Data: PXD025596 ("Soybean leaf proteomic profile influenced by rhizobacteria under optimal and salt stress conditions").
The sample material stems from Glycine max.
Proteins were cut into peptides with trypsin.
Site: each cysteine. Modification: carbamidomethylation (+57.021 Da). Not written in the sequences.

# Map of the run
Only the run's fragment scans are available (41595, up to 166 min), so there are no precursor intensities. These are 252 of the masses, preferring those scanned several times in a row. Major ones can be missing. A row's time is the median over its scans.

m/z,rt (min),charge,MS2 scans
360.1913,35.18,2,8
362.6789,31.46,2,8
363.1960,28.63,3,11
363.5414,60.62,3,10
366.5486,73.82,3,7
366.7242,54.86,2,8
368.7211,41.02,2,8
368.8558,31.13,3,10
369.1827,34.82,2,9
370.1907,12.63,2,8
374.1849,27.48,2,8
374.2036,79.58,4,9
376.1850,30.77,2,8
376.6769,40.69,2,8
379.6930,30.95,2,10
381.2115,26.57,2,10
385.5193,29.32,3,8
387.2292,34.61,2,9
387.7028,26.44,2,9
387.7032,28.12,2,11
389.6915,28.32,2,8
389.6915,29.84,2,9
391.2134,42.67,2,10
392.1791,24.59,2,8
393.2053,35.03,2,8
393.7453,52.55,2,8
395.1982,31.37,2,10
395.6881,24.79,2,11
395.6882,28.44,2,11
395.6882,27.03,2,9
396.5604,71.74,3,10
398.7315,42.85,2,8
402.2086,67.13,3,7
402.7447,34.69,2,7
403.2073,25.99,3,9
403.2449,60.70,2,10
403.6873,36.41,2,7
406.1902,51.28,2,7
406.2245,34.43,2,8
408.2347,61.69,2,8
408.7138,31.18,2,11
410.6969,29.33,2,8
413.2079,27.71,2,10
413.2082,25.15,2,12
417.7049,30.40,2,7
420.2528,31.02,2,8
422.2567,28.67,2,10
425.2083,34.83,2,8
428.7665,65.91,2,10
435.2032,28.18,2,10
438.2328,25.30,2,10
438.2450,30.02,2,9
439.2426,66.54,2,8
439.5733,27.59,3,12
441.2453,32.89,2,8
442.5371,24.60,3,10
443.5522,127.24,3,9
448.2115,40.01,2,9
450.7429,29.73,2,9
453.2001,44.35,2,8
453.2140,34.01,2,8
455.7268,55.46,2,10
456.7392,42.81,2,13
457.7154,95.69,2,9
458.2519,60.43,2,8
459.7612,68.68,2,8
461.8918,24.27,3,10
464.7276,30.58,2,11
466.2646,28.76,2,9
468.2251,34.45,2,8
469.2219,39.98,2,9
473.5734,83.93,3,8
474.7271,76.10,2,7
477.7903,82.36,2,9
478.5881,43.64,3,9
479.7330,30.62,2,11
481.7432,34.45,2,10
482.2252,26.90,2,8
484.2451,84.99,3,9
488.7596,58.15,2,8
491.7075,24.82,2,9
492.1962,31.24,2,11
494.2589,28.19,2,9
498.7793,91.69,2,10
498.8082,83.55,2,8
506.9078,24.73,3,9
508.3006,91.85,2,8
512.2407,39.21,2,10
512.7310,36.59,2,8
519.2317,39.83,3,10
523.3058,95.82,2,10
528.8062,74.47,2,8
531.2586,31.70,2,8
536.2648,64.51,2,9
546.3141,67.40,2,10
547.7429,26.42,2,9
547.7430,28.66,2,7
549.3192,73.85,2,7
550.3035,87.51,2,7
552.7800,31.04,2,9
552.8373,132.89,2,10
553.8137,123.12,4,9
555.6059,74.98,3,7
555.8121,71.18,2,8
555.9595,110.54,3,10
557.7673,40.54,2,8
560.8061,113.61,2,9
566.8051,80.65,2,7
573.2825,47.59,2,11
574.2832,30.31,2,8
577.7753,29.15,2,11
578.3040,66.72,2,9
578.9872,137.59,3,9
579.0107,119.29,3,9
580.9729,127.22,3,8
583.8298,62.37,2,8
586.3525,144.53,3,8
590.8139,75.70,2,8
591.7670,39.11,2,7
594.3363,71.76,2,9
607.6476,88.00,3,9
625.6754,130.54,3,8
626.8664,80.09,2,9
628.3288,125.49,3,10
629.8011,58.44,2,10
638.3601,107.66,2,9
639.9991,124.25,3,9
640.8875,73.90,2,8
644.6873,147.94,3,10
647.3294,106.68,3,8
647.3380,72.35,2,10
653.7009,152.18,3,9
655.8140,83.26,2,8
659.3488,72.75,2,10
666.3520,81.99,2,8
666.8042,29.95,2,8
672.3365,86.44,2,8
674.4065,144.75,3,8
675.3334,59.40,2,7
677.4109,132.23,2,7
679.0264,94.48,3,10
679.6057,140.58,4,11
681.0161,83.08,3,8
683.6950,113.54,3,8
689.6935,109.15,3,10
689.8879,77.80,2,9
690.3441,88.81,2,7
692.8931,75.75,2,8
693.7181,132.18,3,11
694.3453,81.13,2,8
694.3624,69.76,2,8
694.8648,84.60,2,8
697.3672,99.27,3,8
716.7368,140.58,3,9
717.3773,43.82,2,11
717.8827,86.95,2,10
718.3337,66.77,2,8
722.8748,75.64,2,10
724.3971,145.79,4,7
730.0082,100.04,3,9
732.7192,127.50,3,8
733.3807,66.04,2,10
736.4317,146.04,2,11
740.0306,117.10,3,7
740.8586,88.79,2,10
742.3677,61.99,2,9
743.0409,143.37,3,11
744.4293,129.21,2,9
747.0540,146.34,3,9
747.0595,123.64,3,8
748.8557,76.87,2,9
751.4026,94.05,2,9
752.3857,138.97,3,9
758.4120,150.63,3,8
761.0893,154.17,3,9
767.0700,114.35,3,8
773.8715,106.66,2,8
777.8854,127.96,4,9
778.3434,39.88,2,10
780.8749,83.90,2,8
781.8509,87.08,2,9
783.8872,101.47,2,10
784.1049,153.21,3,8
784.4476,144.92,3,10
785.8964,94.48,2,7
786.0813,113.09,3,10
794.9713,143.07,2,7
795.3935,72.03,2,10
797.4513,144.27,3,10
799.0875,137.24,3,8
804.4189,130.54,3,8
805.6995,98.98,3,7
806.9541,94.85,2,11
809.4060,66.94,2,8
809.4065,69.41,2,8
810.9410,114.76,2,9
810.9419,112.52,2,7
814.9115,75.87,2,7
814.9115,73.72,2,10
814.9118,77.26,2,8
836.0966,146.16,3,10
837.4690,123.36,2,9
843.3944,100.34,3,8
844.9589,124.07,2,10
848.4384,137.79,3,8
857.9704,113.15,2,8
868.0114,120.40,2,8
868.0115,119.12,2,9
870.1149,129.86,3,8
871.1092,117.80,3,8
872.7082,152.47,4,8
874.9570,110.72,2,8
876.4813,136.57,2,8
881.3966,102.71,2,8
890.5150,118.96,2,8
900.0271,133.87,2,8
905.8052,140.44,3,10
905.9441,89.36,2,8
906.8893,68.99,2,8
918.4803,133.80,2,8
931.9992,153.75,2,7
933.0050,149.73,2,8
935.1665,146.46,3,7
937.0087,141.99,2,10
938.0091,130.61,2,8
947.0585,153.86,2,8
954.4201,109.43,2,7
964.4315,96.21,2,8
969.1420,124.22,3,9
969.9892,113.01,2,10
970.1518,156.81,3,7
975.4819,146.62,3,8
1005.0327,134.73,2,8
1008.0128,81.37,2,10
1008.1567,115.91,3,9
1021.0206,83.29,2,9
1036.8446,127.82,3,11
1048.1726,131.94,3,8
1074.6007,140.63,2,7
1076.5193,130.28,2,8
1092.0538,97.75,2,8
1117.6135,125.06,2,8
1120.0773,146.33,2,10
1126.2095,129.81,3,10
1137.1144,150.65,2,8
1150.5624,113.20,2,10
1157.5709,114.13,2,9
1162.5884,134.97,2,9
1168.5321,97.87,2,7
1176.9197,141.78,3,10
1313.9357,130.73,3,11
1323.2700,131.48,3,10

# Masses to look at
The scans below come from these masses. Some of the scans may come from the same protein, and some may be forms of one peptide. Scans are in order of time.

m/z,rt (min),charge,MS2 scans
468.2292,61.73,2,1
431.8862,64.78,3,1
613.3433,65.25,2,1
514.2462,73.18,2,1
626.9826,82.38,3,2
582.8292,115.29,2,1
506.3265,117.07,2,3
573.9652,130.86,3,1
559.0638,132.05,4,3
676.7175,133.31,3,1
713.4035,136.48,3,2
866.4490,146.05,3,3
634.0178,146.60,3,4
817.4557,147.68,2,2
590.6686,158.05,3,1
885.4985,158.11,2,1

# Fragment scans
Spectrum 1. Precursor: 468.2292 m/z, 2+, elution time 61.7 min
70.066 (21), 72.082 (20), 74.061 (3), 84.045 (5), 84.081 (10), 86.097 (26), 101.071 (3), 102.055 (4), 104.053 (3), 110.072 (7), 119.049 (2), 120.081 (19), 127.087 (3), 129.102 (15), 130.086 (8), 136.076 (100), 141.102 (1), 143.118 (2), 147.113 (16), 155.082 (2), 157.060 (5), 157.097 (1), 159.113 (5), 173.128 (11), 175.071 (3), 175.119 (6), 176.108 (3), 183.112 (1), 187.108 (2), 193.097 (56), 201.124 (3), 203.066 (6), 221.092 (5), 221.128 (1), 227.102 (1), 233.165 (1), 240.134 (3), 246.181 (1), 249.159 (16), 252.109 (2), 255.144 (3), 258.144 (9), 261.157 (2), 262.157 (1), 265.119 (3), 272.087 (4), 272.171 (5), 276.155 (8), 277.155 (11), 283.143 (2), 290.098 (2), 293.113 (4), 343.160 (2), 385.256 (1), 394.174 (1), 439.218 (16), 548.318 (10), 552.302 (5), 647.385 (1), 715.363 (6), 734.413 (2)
Annotation: 147.11 = y1, 276.16 = y2, 439.22 = y3, 552.30 = y4, 715.36 = y5, 221.09 = b2, 129.10 = y1-H2O, 130.09 = y1-NH3, 258.14 = y2-H2O, 193.10 = a2, 249.16 = int YI-CO, 265.12 = int YE-CO, 277.16 = int YI, 293.11 = int YE, 84.05 = immonium E-H2O, 84.08 = immonium K-NH3, 86.10 = immonium L/I, 102.06 = immonium E, 136.08 = immonium Y
Call: GYYIYEK [secure]
Protein: Uncharacterized protein (LOC100798079, I1L4J2)

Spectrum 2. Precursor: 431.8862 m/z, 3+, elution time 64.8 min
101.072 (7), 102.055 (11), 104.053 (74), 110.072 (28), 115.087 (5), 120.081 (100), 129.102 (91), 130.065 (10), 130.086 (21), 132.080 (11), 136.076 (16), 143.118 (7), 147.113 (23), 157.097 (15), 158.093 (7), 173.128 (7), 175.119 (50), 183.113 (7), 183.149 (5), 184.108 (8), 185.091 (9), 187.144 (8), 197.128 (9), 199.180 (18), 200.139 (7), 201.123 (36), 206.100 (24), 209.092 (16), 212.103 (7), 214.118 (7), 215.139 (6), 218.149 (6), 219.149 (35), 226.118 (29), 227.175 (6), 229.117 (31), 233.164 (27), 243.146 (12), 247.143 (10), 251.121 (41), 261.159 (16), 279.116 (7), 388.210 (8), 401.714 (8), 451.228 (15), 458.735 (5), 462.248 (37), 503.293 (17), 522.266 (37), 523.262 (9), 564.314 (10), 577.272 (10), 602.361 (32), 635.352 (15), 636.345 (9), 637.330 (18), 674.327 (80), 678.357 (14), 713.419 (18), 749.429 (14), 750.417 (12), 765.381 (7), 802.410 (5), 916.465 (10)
Annotation: 175.12 = y1, 462.25 = y4, 577.27 = y5, 674.33 = y6, 401.71 = y7²⁺, 916.47 = y8, 458.74 = y8²⁺, 279.12 = b2, 158.09 = y1-NH3, 251.12 = a2, 104.05 = immonium M, 120.08 = immonium F
Call: MFVNKPDGMVR [secure]
Protein: Protein TIC 100 (LOC100791038, K7MJZ6)

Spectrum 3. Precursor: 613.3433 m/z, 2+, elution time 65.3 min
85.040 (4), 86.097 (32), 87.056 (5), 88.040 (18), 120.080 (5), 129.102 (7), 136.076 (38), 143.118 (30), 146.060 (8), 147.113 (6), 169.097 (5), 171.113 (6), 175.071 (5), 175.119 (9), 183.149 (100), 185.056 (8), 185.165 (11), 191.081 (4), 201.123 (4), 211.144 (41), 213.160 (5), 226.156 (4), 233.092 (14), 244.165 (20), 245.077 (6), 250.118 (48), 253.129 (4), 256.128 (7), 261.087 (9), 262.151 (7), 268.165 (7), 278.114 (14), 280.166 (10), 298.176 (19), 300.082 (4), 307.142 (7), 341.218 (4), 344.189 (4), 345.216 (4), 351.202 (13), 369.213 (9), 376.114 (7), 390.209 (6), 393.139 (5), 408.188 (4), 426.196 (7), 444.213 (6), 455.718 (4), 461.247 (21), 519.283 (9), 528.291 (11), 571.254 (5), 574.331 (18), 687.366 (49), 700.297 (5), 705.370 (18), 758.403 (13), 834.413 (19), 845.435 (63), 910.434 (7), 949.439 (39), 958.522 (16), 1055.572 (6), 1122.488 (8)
Annotation: 147.11 = y1, 244.17 = y2, 345.22 = y3, 687.37 = y7, 344.19 = y7²⁺, 758.40 = y8, 845.44 = y9, 958.52 = y10, 1055.57 = y11, 528.29 = y11²⁺, 171.11 = b2, 268.17 = b3, 129.10 = y1-H2O, 226.16 = y2-H2O, 143.12 = a2, 256.13 = int SAP, 280.17 = int PLS-H2O, 298.18 = int PLS, 369.21 = int PLSA, 86.10 = immonium L/I
Call: GIPLSAPASSTPK [secure]
Protein: Uncharacterized protein (LOC100798079, I1L4J2)
Probable second peptide in the scan: NYDEMLAQSR/2 at m/z 613.78, with 175.12 = y1, 262.15 = y2, 278.11 = b2, 390.21 = y3, 393.14 = b3, 461.25 = y4, 574.33 = y5, 705.37 = y6, 834.41 = y7, 949.44 = y8

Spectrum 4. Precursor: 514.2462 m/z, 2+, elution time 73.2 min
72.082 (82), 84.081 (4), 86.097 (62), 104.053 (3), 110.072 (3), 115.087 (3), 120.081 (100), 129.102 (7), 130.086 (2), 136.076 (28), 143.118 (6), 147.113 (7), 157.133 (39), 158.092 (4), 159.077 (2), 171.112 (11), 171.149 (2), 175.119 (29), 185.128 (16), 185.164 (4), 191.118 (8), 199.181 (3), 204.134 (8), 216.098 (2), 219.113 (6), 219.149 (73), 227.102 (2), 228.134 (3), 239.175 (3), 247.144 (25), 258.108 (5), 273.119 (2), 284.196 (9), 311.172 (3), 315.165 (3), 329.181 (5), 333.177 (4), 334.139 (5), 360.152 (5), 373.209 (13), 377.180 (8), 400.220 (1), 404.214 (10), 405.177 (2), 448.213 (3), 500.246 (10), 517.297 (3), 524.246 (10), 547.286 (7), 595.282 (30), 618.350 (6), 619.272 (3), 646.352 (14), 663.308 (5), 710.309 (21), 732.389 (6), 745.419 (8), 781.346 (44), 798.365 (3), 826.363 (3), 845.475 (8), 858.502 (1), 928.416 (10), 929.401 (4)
Annotation: 175.12 = y1, 377.18 = y3, 524.25 = y4, 595.28 = y5, 710.31 = y6, 781.35 = y7, 928.42 = y8, 247.14 = b2, 158.09 = y1-NH3, 273.12 = y2-NH3, 360.15 = y3-NH3, 219.15 = a2, 191.12 = int FA-CO, 219.11 = int FA, 258.11 = int ADA, 334.14 = int FAD, 405.18 = int FADA, 72.08 = immonium V, 120.08 = immonium F
Call: VFADAFSDR [secure]
Protein: Uncharacterized protein (LOC100798079, I1L4J2)
Probable second peptide in the scan: VALVVVTGDR/2 at m/z 514.81, with 171.11 = b2, 284.20 = b3, 448.21 = y4, 547.29 = y5, 646.35 = y6, 745.42 = y7, 858.50 = y8

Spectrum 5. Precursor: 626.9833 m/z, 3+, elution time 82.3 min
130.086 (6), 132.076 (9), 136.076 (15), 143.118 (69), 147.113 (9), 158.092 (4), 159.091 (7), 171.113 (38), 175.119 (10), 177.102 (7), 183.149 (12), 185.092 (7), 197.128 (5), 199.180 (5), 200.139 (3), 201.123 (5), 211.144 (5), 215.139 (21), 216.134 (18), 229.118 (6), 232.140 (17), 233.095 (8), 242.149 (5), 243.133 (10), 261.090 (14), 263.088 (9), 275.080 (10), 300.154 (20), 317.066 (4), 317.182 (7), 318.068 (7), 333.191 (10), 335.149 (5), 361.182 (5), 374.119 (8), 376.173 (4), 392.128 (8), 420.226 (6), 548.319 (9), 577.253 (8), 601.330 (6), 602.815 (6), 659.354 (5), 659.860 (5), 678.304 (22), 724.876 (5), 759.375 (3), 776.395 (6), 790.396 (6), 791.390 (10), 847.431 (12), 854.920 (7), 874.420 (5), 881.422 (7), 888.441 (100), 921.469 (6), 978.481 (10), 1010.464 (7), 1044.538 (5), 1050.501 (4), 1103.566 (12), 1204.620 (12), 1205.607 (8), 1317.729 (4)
Annotation: 175.12 = y1, 232.14 = y2, 361.18 = y3, 577.25 = y5, 678.30 = y6, 791.39 = y7, 888.44 = y8, 1103.57 = y10, 1204.62 = y11, 602.82 = y11²⁺, 659.35 = y12²⁺, 724.88 = y13²⁺, 790.40 = y14²⁺, 854.92 = y15²⁺, 171.11 = b2, 300.15 = b3, 158.09 = y1-NH3, 143.12 = a2, 183.15 = int PI-CO, 197.13 = int LT-H2O, 201.12 = int VE-CO, 211.14 = int PI, 215.14 = int LT, 216.13 = int SK, 229.12 = int VE, 233.10 = int EM-CO, 261.09 = int EM, 263.09 = int MM, 317.18 = int TSK, 374.12 = int EMM-H2O, 376.17 = int MML, 392.13 = int EMM, 659.86 = y12²⁺+i
Call: AVEMMLTSKPITSEEGR [secure]
Protein: Uncharacterized protein (LOC100798079, I1L4J2)

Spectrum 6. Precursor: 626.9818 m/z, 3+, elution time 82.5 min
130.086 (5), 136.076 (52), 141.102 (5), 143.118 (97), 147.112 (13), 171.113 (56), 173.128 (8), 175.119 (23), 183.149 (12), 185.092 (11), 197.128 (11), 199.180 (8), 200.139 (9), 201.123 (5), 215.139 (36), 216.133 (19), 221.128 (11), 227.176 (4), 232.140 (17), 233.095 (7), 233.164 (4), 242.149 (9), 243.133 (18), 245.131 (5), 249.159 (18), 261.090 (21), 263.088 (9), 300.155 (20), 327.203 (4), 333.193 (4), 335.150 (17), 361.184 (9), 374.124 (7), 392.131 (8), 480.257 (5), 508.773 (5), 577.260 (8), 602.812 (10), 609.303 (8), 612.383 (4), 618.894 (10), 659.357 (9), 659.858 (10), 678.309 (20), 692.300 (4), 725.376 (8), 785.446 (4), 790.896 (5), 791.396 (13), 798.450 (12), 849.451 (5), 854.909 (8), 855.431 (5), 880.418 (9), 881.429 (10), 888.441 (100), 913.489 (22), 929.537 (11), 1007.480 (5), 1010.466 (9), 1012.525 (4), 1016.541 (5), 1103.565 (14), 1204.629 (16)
Same precursor as scan 5 and at about the same time. Shared peaks include scan 5's y6, y7, y8, y10, y11, y11²⁺, y12²⁺ and y15²⁺.
Annotation: 175.12 = y1, 232.14 = y2, 361.18 = y3, 577.26 = y5, 678.31 = y6, 791.40 = y7, 888.44 = y8, 1016.54 = y9, 508.77 = y9²⁺, 1103.57 = y10, 1204.63 = y11, 602.81 = y11²⁺, 659.36 = y12²⁺, 854.91 = y15²⁺, 171.11 = b2, 300.16 = b3, 143.12 = a2, 197.13 = int LT-H2O, 215.14 = int LT, 216.13 = int SK, 233.10 = int EM-CO, 245.13 = int ML, 261.09 = int EM, 263.09 = int MM, 392.13 = int EMM, 659.86 = y12²⁺+i
Call: AVEMMLTSKPITSEEGR [secure]
Protein: Uncharacterized protein (LOC100798079, I1L4J2)

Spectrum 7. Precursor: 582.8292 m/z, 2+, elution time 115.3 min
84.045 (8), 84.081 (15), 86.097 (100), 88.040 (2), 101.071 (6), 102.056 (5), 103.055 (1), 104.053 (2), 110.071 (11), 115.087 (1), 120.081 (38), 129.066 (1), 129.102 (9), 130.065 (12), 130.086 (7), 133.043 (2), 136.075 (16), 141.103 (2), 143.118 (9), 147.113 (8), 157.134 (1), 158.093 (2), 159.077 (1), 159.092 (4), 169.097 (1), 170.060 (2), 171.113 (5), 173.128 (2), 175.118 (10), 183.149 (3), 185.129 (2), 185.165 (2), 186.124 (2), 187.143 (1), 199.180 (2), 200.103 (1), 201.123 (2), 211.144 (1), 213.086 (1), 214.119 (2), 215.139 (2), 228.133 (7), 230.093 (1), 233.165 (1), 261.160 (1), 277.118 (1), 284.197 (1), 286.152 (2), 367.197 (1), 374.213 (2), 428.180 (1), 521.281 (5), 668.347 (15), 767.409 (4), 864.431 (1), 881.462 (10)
Annotation: 175.12 = y1, 374.21 = y3, 521.28 = y4, 668.35 = y5, 767.41 = y6, 881.46 = y7, 171.11 = b2, 284.20 = b3, 158.09 = y1-NH3, 286.15 = y2-NH3, 864.43 = y7-NH3, 143.12 = a2, 186.12 = int NV-CO, 200.10 = int AQ, 214.12 = int NV, 228.13 = int IN, 84.05 = immonium Q-NH3, 86.10 = immonium L/I, 101.07 = immonium Q, 120.08 = immonium F
Call: GLINVFFAQR [secure]
Protein: a variant or close relative of Uncharacterized protein (LOC100798079, I1L4J2)

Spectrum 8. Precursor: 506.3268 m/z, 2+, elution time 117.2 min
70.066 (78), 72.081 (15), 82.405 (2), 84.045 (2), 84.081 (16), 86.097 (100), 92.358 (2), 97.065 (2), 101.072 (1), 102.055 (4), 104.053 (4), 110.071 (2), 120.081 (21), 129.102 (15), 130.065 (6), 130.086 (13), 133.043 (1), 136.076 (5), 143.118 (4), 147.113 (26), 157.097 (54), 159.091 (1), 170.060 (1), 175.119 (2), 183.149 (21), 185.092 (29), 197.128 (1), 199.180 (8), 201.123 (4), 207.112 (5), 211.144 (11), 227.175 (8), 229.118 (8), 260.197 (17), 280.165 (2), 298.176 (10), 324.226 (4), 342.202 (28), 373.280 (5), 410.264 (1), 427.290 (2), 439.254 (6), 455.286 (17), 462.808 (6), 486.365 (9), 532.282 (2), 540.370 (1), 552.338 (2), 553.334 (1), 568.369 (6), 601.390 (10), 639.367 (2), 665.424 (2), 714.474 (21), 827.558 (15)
Annotation: 147.11 = y1, 260.20 = y2, 373.28 = y3, 486.37 = y4, 601.39 = y5, 714.47 = y6, 827.56 = y7, 462.81 = y8²⁺, 185.09 = b2, 298.18 = b3, 639.37 = b6, 129.10 = y1-H2O, 130.09 = y1-NH3, 280.17 = b3-H2O, 157.10 = a2, 183.15 = int PL-CO, 199.18 = int LL-CO, 201.12 = int LD-CO, 211.14 = int PL, 227.18 = int LL, 229.12 = int LD, 324.23 = int PLL, 342.20 = int LLD, 439.25 = int PLLD, 455.29 = int LLDL, 552.34 = int PLLDL, 665.42 = int PLLDLL, 70.07 = immonium P, 84.08 = immonium K-NH3, 86.10 = immonium L/I
Call: SPLLDLLIK [secure]
Protein: Uncharacterized protein (LOC100798079, I1L4J2)

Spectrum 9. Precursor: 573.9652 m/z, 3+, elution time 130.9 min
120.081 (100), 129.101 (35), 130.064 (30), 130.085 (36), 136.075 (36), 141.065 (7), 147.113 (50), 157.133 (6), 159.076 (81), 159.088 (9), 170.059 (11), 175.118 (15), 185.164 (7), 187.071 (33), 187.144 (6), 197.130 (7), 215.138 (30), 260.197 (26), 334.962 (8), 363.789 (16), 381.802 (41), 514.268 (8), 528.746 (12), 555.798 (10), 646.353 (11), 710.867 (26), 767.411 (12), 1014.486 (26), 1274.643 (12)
Annotation: 147.11 = y1, 260.20 = y2, 646.35 = y10²⁺, 710.87 = y11²⁺, 767.41 = y12²⁺, 187.07 = b2, 129.10 = y1-H2O, 130.09 = y1-NH3, 159.08 = a2, 120.08 = immonium F
Call: DAIEELDRIEEFLK [probable]
Protein: Protein TIC 100 (LOC100791038, K7MJZ6)

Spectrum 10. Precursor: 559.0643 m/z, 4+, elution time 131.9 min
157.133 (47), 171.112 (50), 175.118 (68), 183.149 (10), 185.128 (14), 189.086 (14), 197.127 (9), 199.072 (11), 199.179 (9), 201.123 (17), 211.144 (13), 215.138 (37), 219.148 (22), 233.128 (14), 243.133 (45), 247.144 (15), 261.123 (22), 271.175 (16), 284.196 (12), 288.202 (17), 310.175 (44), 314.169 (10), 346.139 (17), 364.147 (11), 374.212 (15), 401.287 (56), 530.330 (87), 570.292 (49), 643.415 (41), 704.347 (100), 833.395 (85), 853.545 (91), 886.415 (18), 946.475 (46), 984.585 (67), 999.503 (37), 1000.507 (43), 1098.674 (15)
Annotation: 175.12 = y1, 288.20 = y2, 401.29 = y3, 530.33 = y4, 643.42 = y5, 853.55 = y7, 984.59 = y8, 185.13 = b2, 999.50 = b10, 271.18 = y2-NH3, 157.13 = a2, 183.15 = int PL-CO, 211.14 = int PL, 215.14 = int LE-CO, 243.13 = int LE, 1000.51 = b10+i
Call: IAGAHFFSPAHIMPLLEIIR [probable]
Protein: Uncharacterized protein (LOC100798079, I1L4J2)

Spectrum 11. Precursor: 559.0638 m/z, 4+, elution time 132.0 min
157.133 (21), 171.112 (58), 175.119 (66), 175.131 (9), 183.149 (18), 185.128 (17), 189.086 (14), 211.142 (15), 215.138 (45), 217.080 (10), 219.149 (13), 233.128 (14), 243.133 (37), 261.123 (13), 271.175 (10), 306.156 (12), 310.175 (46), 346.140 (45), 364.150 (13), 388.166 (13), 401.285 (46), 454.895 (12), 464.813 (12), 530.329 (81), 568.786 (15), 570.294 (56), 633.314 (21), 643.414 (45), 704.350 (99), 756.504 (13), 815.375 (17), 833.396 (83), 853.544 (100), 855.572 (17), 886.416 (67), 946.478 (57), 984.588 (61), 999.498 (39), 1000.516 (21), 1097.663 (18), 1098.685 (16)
Same precursor as scan 10 and at about the same time. The peaks in common include scan 10's b2, b10, y1, y3, y4, y5, y7 and y8.
Annotation: 175.12 = y1, 401.29 = y3, 530.33 = y4, 643.41 = y5, 756.50 = y6, 853.54 = y7, 984.59 = y8, 1097.66 = y9, 185.13 = b2, 999.50 = b10, 568.79 = b11²⁺, 271.18 = y2-NH3, 157.13 = a2, 306.16 = int PAH
Call: IAGAHFFSPAHIMPLLEIIR [secure]
Protein: Uncharacterized protein (LOC100798079, I1L4J2)

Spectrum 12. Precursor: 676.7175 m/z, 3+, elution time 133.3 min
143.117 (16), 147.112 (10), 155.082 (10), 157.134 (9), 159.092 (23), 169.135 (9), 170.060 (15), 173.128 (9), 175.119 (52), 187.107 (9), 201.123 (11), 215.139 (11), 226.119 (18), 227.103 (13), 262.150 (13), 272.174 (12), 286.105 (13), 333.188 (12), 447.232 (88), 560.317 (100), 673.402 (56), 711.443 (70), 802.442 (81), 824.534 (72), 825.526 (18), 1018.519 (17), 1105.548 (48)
Annotation: 175.12 = y1, 262.15 = y2, 333.19 = y3, 447.23 = y4, 560.32 = y5, 673.40 = y6, 802.44 = y7, 1018.52 = y9, 1105.55 = y10, 711.44 = b7, 824.53 = b8, 187.11 = int VS
Call: KLGLIDAIVSSEELLNASR [secure]
Protein: Uncharacterized protein (LOC100798079, I1L4J2)

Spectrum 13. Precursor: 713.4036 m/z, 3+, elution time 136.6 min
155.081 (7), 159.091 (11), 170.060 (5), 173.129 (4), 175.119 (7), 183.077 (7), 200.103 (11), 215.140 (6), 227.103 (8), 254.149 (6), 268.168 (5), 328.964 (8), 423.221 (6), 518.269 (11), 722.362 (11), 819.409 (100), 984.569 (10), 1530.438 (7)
Annotation: 175.12 = y1, 518.27 = y5, 722.36 = y7, 819.41 = y8, 200.10 = b2, 183.08 = b2-NH3, 155.08 = int PG, 215.14 = int LT, 227.10 = int PE, 268.17 = int GLP
Call: AQLGLPELTLGIIPGFGGTQR [probable]
Protein: Uncharacterized protein (LOC100798079, I1L4J2)

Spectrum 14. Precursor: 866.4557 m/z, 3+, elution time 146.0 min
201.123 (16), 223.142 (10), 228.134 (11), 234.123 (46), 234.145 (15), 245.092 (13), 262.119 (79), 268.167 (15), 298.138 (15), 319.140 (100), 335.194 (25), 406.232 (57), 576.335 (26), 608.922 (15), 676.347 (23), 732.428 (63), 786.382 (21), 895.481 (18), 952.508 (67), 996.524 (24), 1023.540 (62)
Annotation: 234.15 = y2, 335.19 = y3, 406.23 = y4, 576.34 = y6, 732.43 = y8, 895.48 = y9, 952.51 = y10, 1023.54 = y11, 262.12 = b2, 319.14 = b3, 676.35 = b6, 245.09 = b2-NH3, 234.12 = a2, 228.13 = int GVA, 268.17 = int PIG
Call: NFGFPIGPFQLQDLAGYGVAVATSK [probable]
Protein: Uncharacterized protein (LOC100798079, I1L4J2)

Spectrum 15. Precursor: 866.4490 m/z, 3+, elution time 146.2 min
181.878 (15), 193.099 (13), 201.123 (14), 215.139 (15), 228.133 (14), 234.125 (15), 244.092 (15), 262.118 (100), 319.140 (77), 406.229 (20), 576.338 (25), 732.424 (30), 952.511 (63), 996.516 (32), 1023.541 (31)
Same precursor as scan 14 and at about the same time. Shared peaks include that scan's b2, b3, y4, y6, y8, y10 and y11.
Annotation: 406.23 = y4, 576.34 = y6, 732.42 = y8, 952.51 = y10, 1023.54 = y11, 262.12 = b2, 319.14 = b3, 234.13 = a2, 228.13 = int GVA, 244.09 = int QD
Call: NFGFPIGPFQLQDLAGYGVAVATSK [probable]
Protein: Uncharacterized protein (LOC100798079, I1L4J2)

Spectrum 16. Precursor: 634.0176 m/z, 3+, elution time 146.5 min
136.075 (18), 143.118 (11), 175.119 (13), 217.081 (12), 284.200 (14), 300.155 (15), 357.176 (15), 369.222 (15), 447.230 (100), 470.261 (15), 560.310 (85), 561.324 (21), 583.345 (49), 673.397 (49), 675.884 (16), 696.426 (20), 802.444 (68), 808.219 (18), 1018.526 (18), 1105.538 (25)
Relative to scan 12, this peptide measures about 128.10 Da lighter. Recurring here: that scan's y1, y4, y5, y6, y7, y9 and y10. Shifted by that mass: scan 12's b7 to 583.35 (b6 here), b8 to 696.43 (b7 here).
Annotation: 175.12 = y1, 447.23 = y4, 560.31 = y5, 673.40 = y6, 802.44 = y7, 1018.53 = y9, 1105.54 = y10, 284.20 = b3, 583.35 = b6, 696.43 = b7, 143.12 = a2, 217.08 = int SE, 300.16 = int IDA, 470.26 = int ELLN
Call: LGLIDAIVSSEELLNASR [secure]
Protein: Uncharacterized protein (LOC100798079, I1L4J2)

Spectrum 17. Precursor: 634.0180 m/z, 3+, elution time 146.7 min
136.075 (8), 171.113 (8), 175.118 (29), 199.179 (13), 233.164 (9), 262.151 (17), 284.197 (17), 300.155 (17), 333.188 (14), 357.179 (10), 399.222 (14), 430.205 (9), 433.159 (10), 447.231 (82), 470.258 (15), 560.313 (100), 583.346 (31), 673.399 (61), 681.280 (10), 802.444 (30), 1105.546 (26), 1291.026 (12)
Same precursor as scan 16 and at about the same time. Recurring here: that scan's b3, b6, y1, y4, y5, y6, y7 and y10.
Annotation: 175.12 = y1, 262.15 = y2, 333.19 = y3, 447.23 = y4, 560.31 = y5, 673.40 = y6, 802.44 = y7, 1105.55 = y10, 171.11 = b2, 284.20 = b3, 583.35 = b6, 430.21 = y4-NH3, 300.16 = int IDA, 399.22 = int GLID, 433.16 = int SSEE, 470.26 = int ELLN
Call: LGLIDAIVSSEELLNASR [secure]
Protein: Uncharacterized protein (LOC100798079, I1L4J2)

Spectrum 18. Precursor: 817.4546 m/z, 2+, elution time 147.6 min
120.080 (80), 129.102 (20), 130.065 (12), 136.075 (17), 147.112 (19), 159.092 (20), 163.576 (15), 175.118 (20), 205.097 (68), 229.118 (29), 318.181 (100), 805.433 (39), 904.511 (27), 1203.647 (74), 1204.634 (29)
Annotation: 147.11 = y1, 805.43 = y7, 904.51 = y8, 1203.65 = y11, 205.10 = b2, 318.18 = b3, 129.10 = y1-H2O, 229.12 = int ID, 120.08 = immonium F
Call: FGLIDAIVSSEELLK [probable]
Protein: a variant or close relative of Uncharacterized protein (LOC100798079, I1L4J2)

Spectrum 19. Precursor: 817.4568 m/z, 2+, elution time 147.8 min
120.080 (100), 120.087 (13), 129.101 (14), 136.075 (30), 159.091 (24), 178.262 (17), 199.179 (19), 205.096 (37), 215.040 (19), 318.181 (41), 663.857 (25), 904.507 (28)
Same precursor as scan 18 and at about the same time. Shared peaks include scan 18's b2, b3 and y8.
Annotation: 904.51 = y8, 205.10 = b2, 318.18 = b3, 129.10 = y1-H2O, 120.08 = immonium F
Call: FGLIDAIVSSEELLK [uncertain]
Protein: a variant or close relative of Uncharacterized protein (LOC100798079, I1L4J2), if the peptide is right

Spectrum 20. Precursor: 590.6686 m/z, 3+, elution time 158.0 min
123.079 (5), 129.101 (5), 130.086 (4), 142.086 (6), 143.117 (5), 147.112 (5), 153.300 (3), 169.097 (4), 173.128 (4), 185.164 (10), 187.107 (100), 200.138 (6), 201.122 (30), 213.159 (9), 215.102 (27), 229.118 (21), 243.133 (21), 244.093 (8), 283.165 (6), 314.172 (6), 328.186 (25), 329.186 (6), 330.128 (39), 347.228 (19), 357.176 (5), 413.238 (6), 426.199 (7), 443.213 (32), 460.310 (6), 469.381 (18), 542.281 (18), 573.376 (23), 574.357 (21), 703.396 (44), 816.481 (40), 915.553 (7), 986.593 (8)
Annotation: 147.11 = y1, 347.23 = y3, 460.31 = y4, 574.36 = y5, 703.40 = y6, 816.48 = y7, 915.55 = y8, 986.59 = y9, 215.10 = b2, 330.13 = b3, 443.21 = b4, 542.28 = b5, 129.10 = y1-H2O, 130.09 = y1-NH3, 187.11 = a2, 173.13 = int IS-CO, 185.16 = int LV-CO, 201.12 = int IS, 213.16 = int LV, 229.12 = int DL, 243.13 = int IE, 244.09 = int EN, 314.17 = int IEA, 328.19 = int VDL, 357.18 = int IEN, 413.24 = int VIEA
Call: DVDLVIEAVIENISLK [secure]
Protein: Uncharacterized protein (LOC100798079, I1L4J2)

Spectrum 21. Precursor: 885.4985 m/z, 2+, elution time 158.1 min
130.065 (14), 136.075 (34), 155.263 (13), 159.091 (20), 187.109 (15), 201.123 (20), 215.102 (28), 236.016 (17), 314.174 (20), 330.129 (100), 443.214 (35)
Same neutral mass as scan 20, in a different charge state and at about the same time. Recurring here: scan 20's b2, b3 and b4.
Annotation: 215.10 = b2, 330.13 = b3, 443.21 = b4, 187.11 = a2, 201.12 = int IS, 314.17 = int IEA
Call: DVDLVIEAVIENISLK [uncertain]
Protein: Uncharacterized protein (LOC100798079, I1L4J2), if the peptide is right

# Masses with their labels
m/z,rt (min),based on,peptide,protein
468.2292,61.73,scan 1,GYYIYEK,Uncharacterized protein (I1L4J2)
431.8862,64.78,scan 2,MFVNKPDGMVR,Protein TIC 100 (K7MJZ6)
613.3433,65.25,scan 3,GIPLSAPASSTPK,Uncharacterized protein (I1L4J2)
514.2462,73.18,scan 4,VFADAFSDR,Uncharacterized protein (I1L4J2)
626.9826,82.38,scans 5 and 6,AVEMMLTSKPITSEEGR,Uncharacterized protein (I1L4J2)
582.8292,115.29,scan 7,GLINVFFAQR,a variant or close relative of Uncharacterized protein (I1L4J2)
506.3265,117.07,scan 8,SPLLDLLIK,Uncharacterized protein (I1L4J2)
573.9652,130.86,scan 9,DAIEELDRIEEFLK,Protein TIC 100 (K7MJZ6)
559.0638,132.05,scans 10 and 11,IAGAHFFSPAHIMPLLEIIR,Uncharacterized protein (I1L4J2)
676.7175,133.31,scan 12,KLGLIDAIVSSEELLNASR,Uncharacterized protein (I1L4J2)
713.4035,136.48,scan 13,AQLGLPELTLGIIPGFGGTQR,Uncharacterized protein (I1L4J2)
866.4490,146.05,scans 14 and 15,NFGFPIGPFQLQDLAGYGVAVATSK,Uncharacterized protein (I1L4J2)
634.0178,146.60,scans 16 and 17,LGLIDAIVSSEELLNASR,Uncharacterized protein (I1L4J2)
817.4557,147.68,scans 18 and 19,FGLIDAIVSSEELLK,a variant or close relative of Uncharacterized protein (I1L4J2)
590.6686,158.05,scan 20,DVDLVIEAVIENISLK,Uncharacterized protein (I1L4J2)
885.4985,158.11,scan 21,DVDLVIEAVIENISLK (uncertain),"Uncharacterized protein (I1L4J2), if the peptide is right"

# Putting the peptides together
- Scans 1, 3, 4, 5, 6, 7, 8, 10, 11, 12, 13, 14, 15, 16, 17, 18 and 20: 13 peptides of Uncharacterized protein (LOC100798079, I1L4J2) or of its close relatives. Scans 19 and 21 may belong here too.
- Scans 2 and 9: 2 peptides of Protein TIC 100 (LOC100791038, K7MJZ6). These scans cover residues 179-192 and 381-391 of its 860 residues.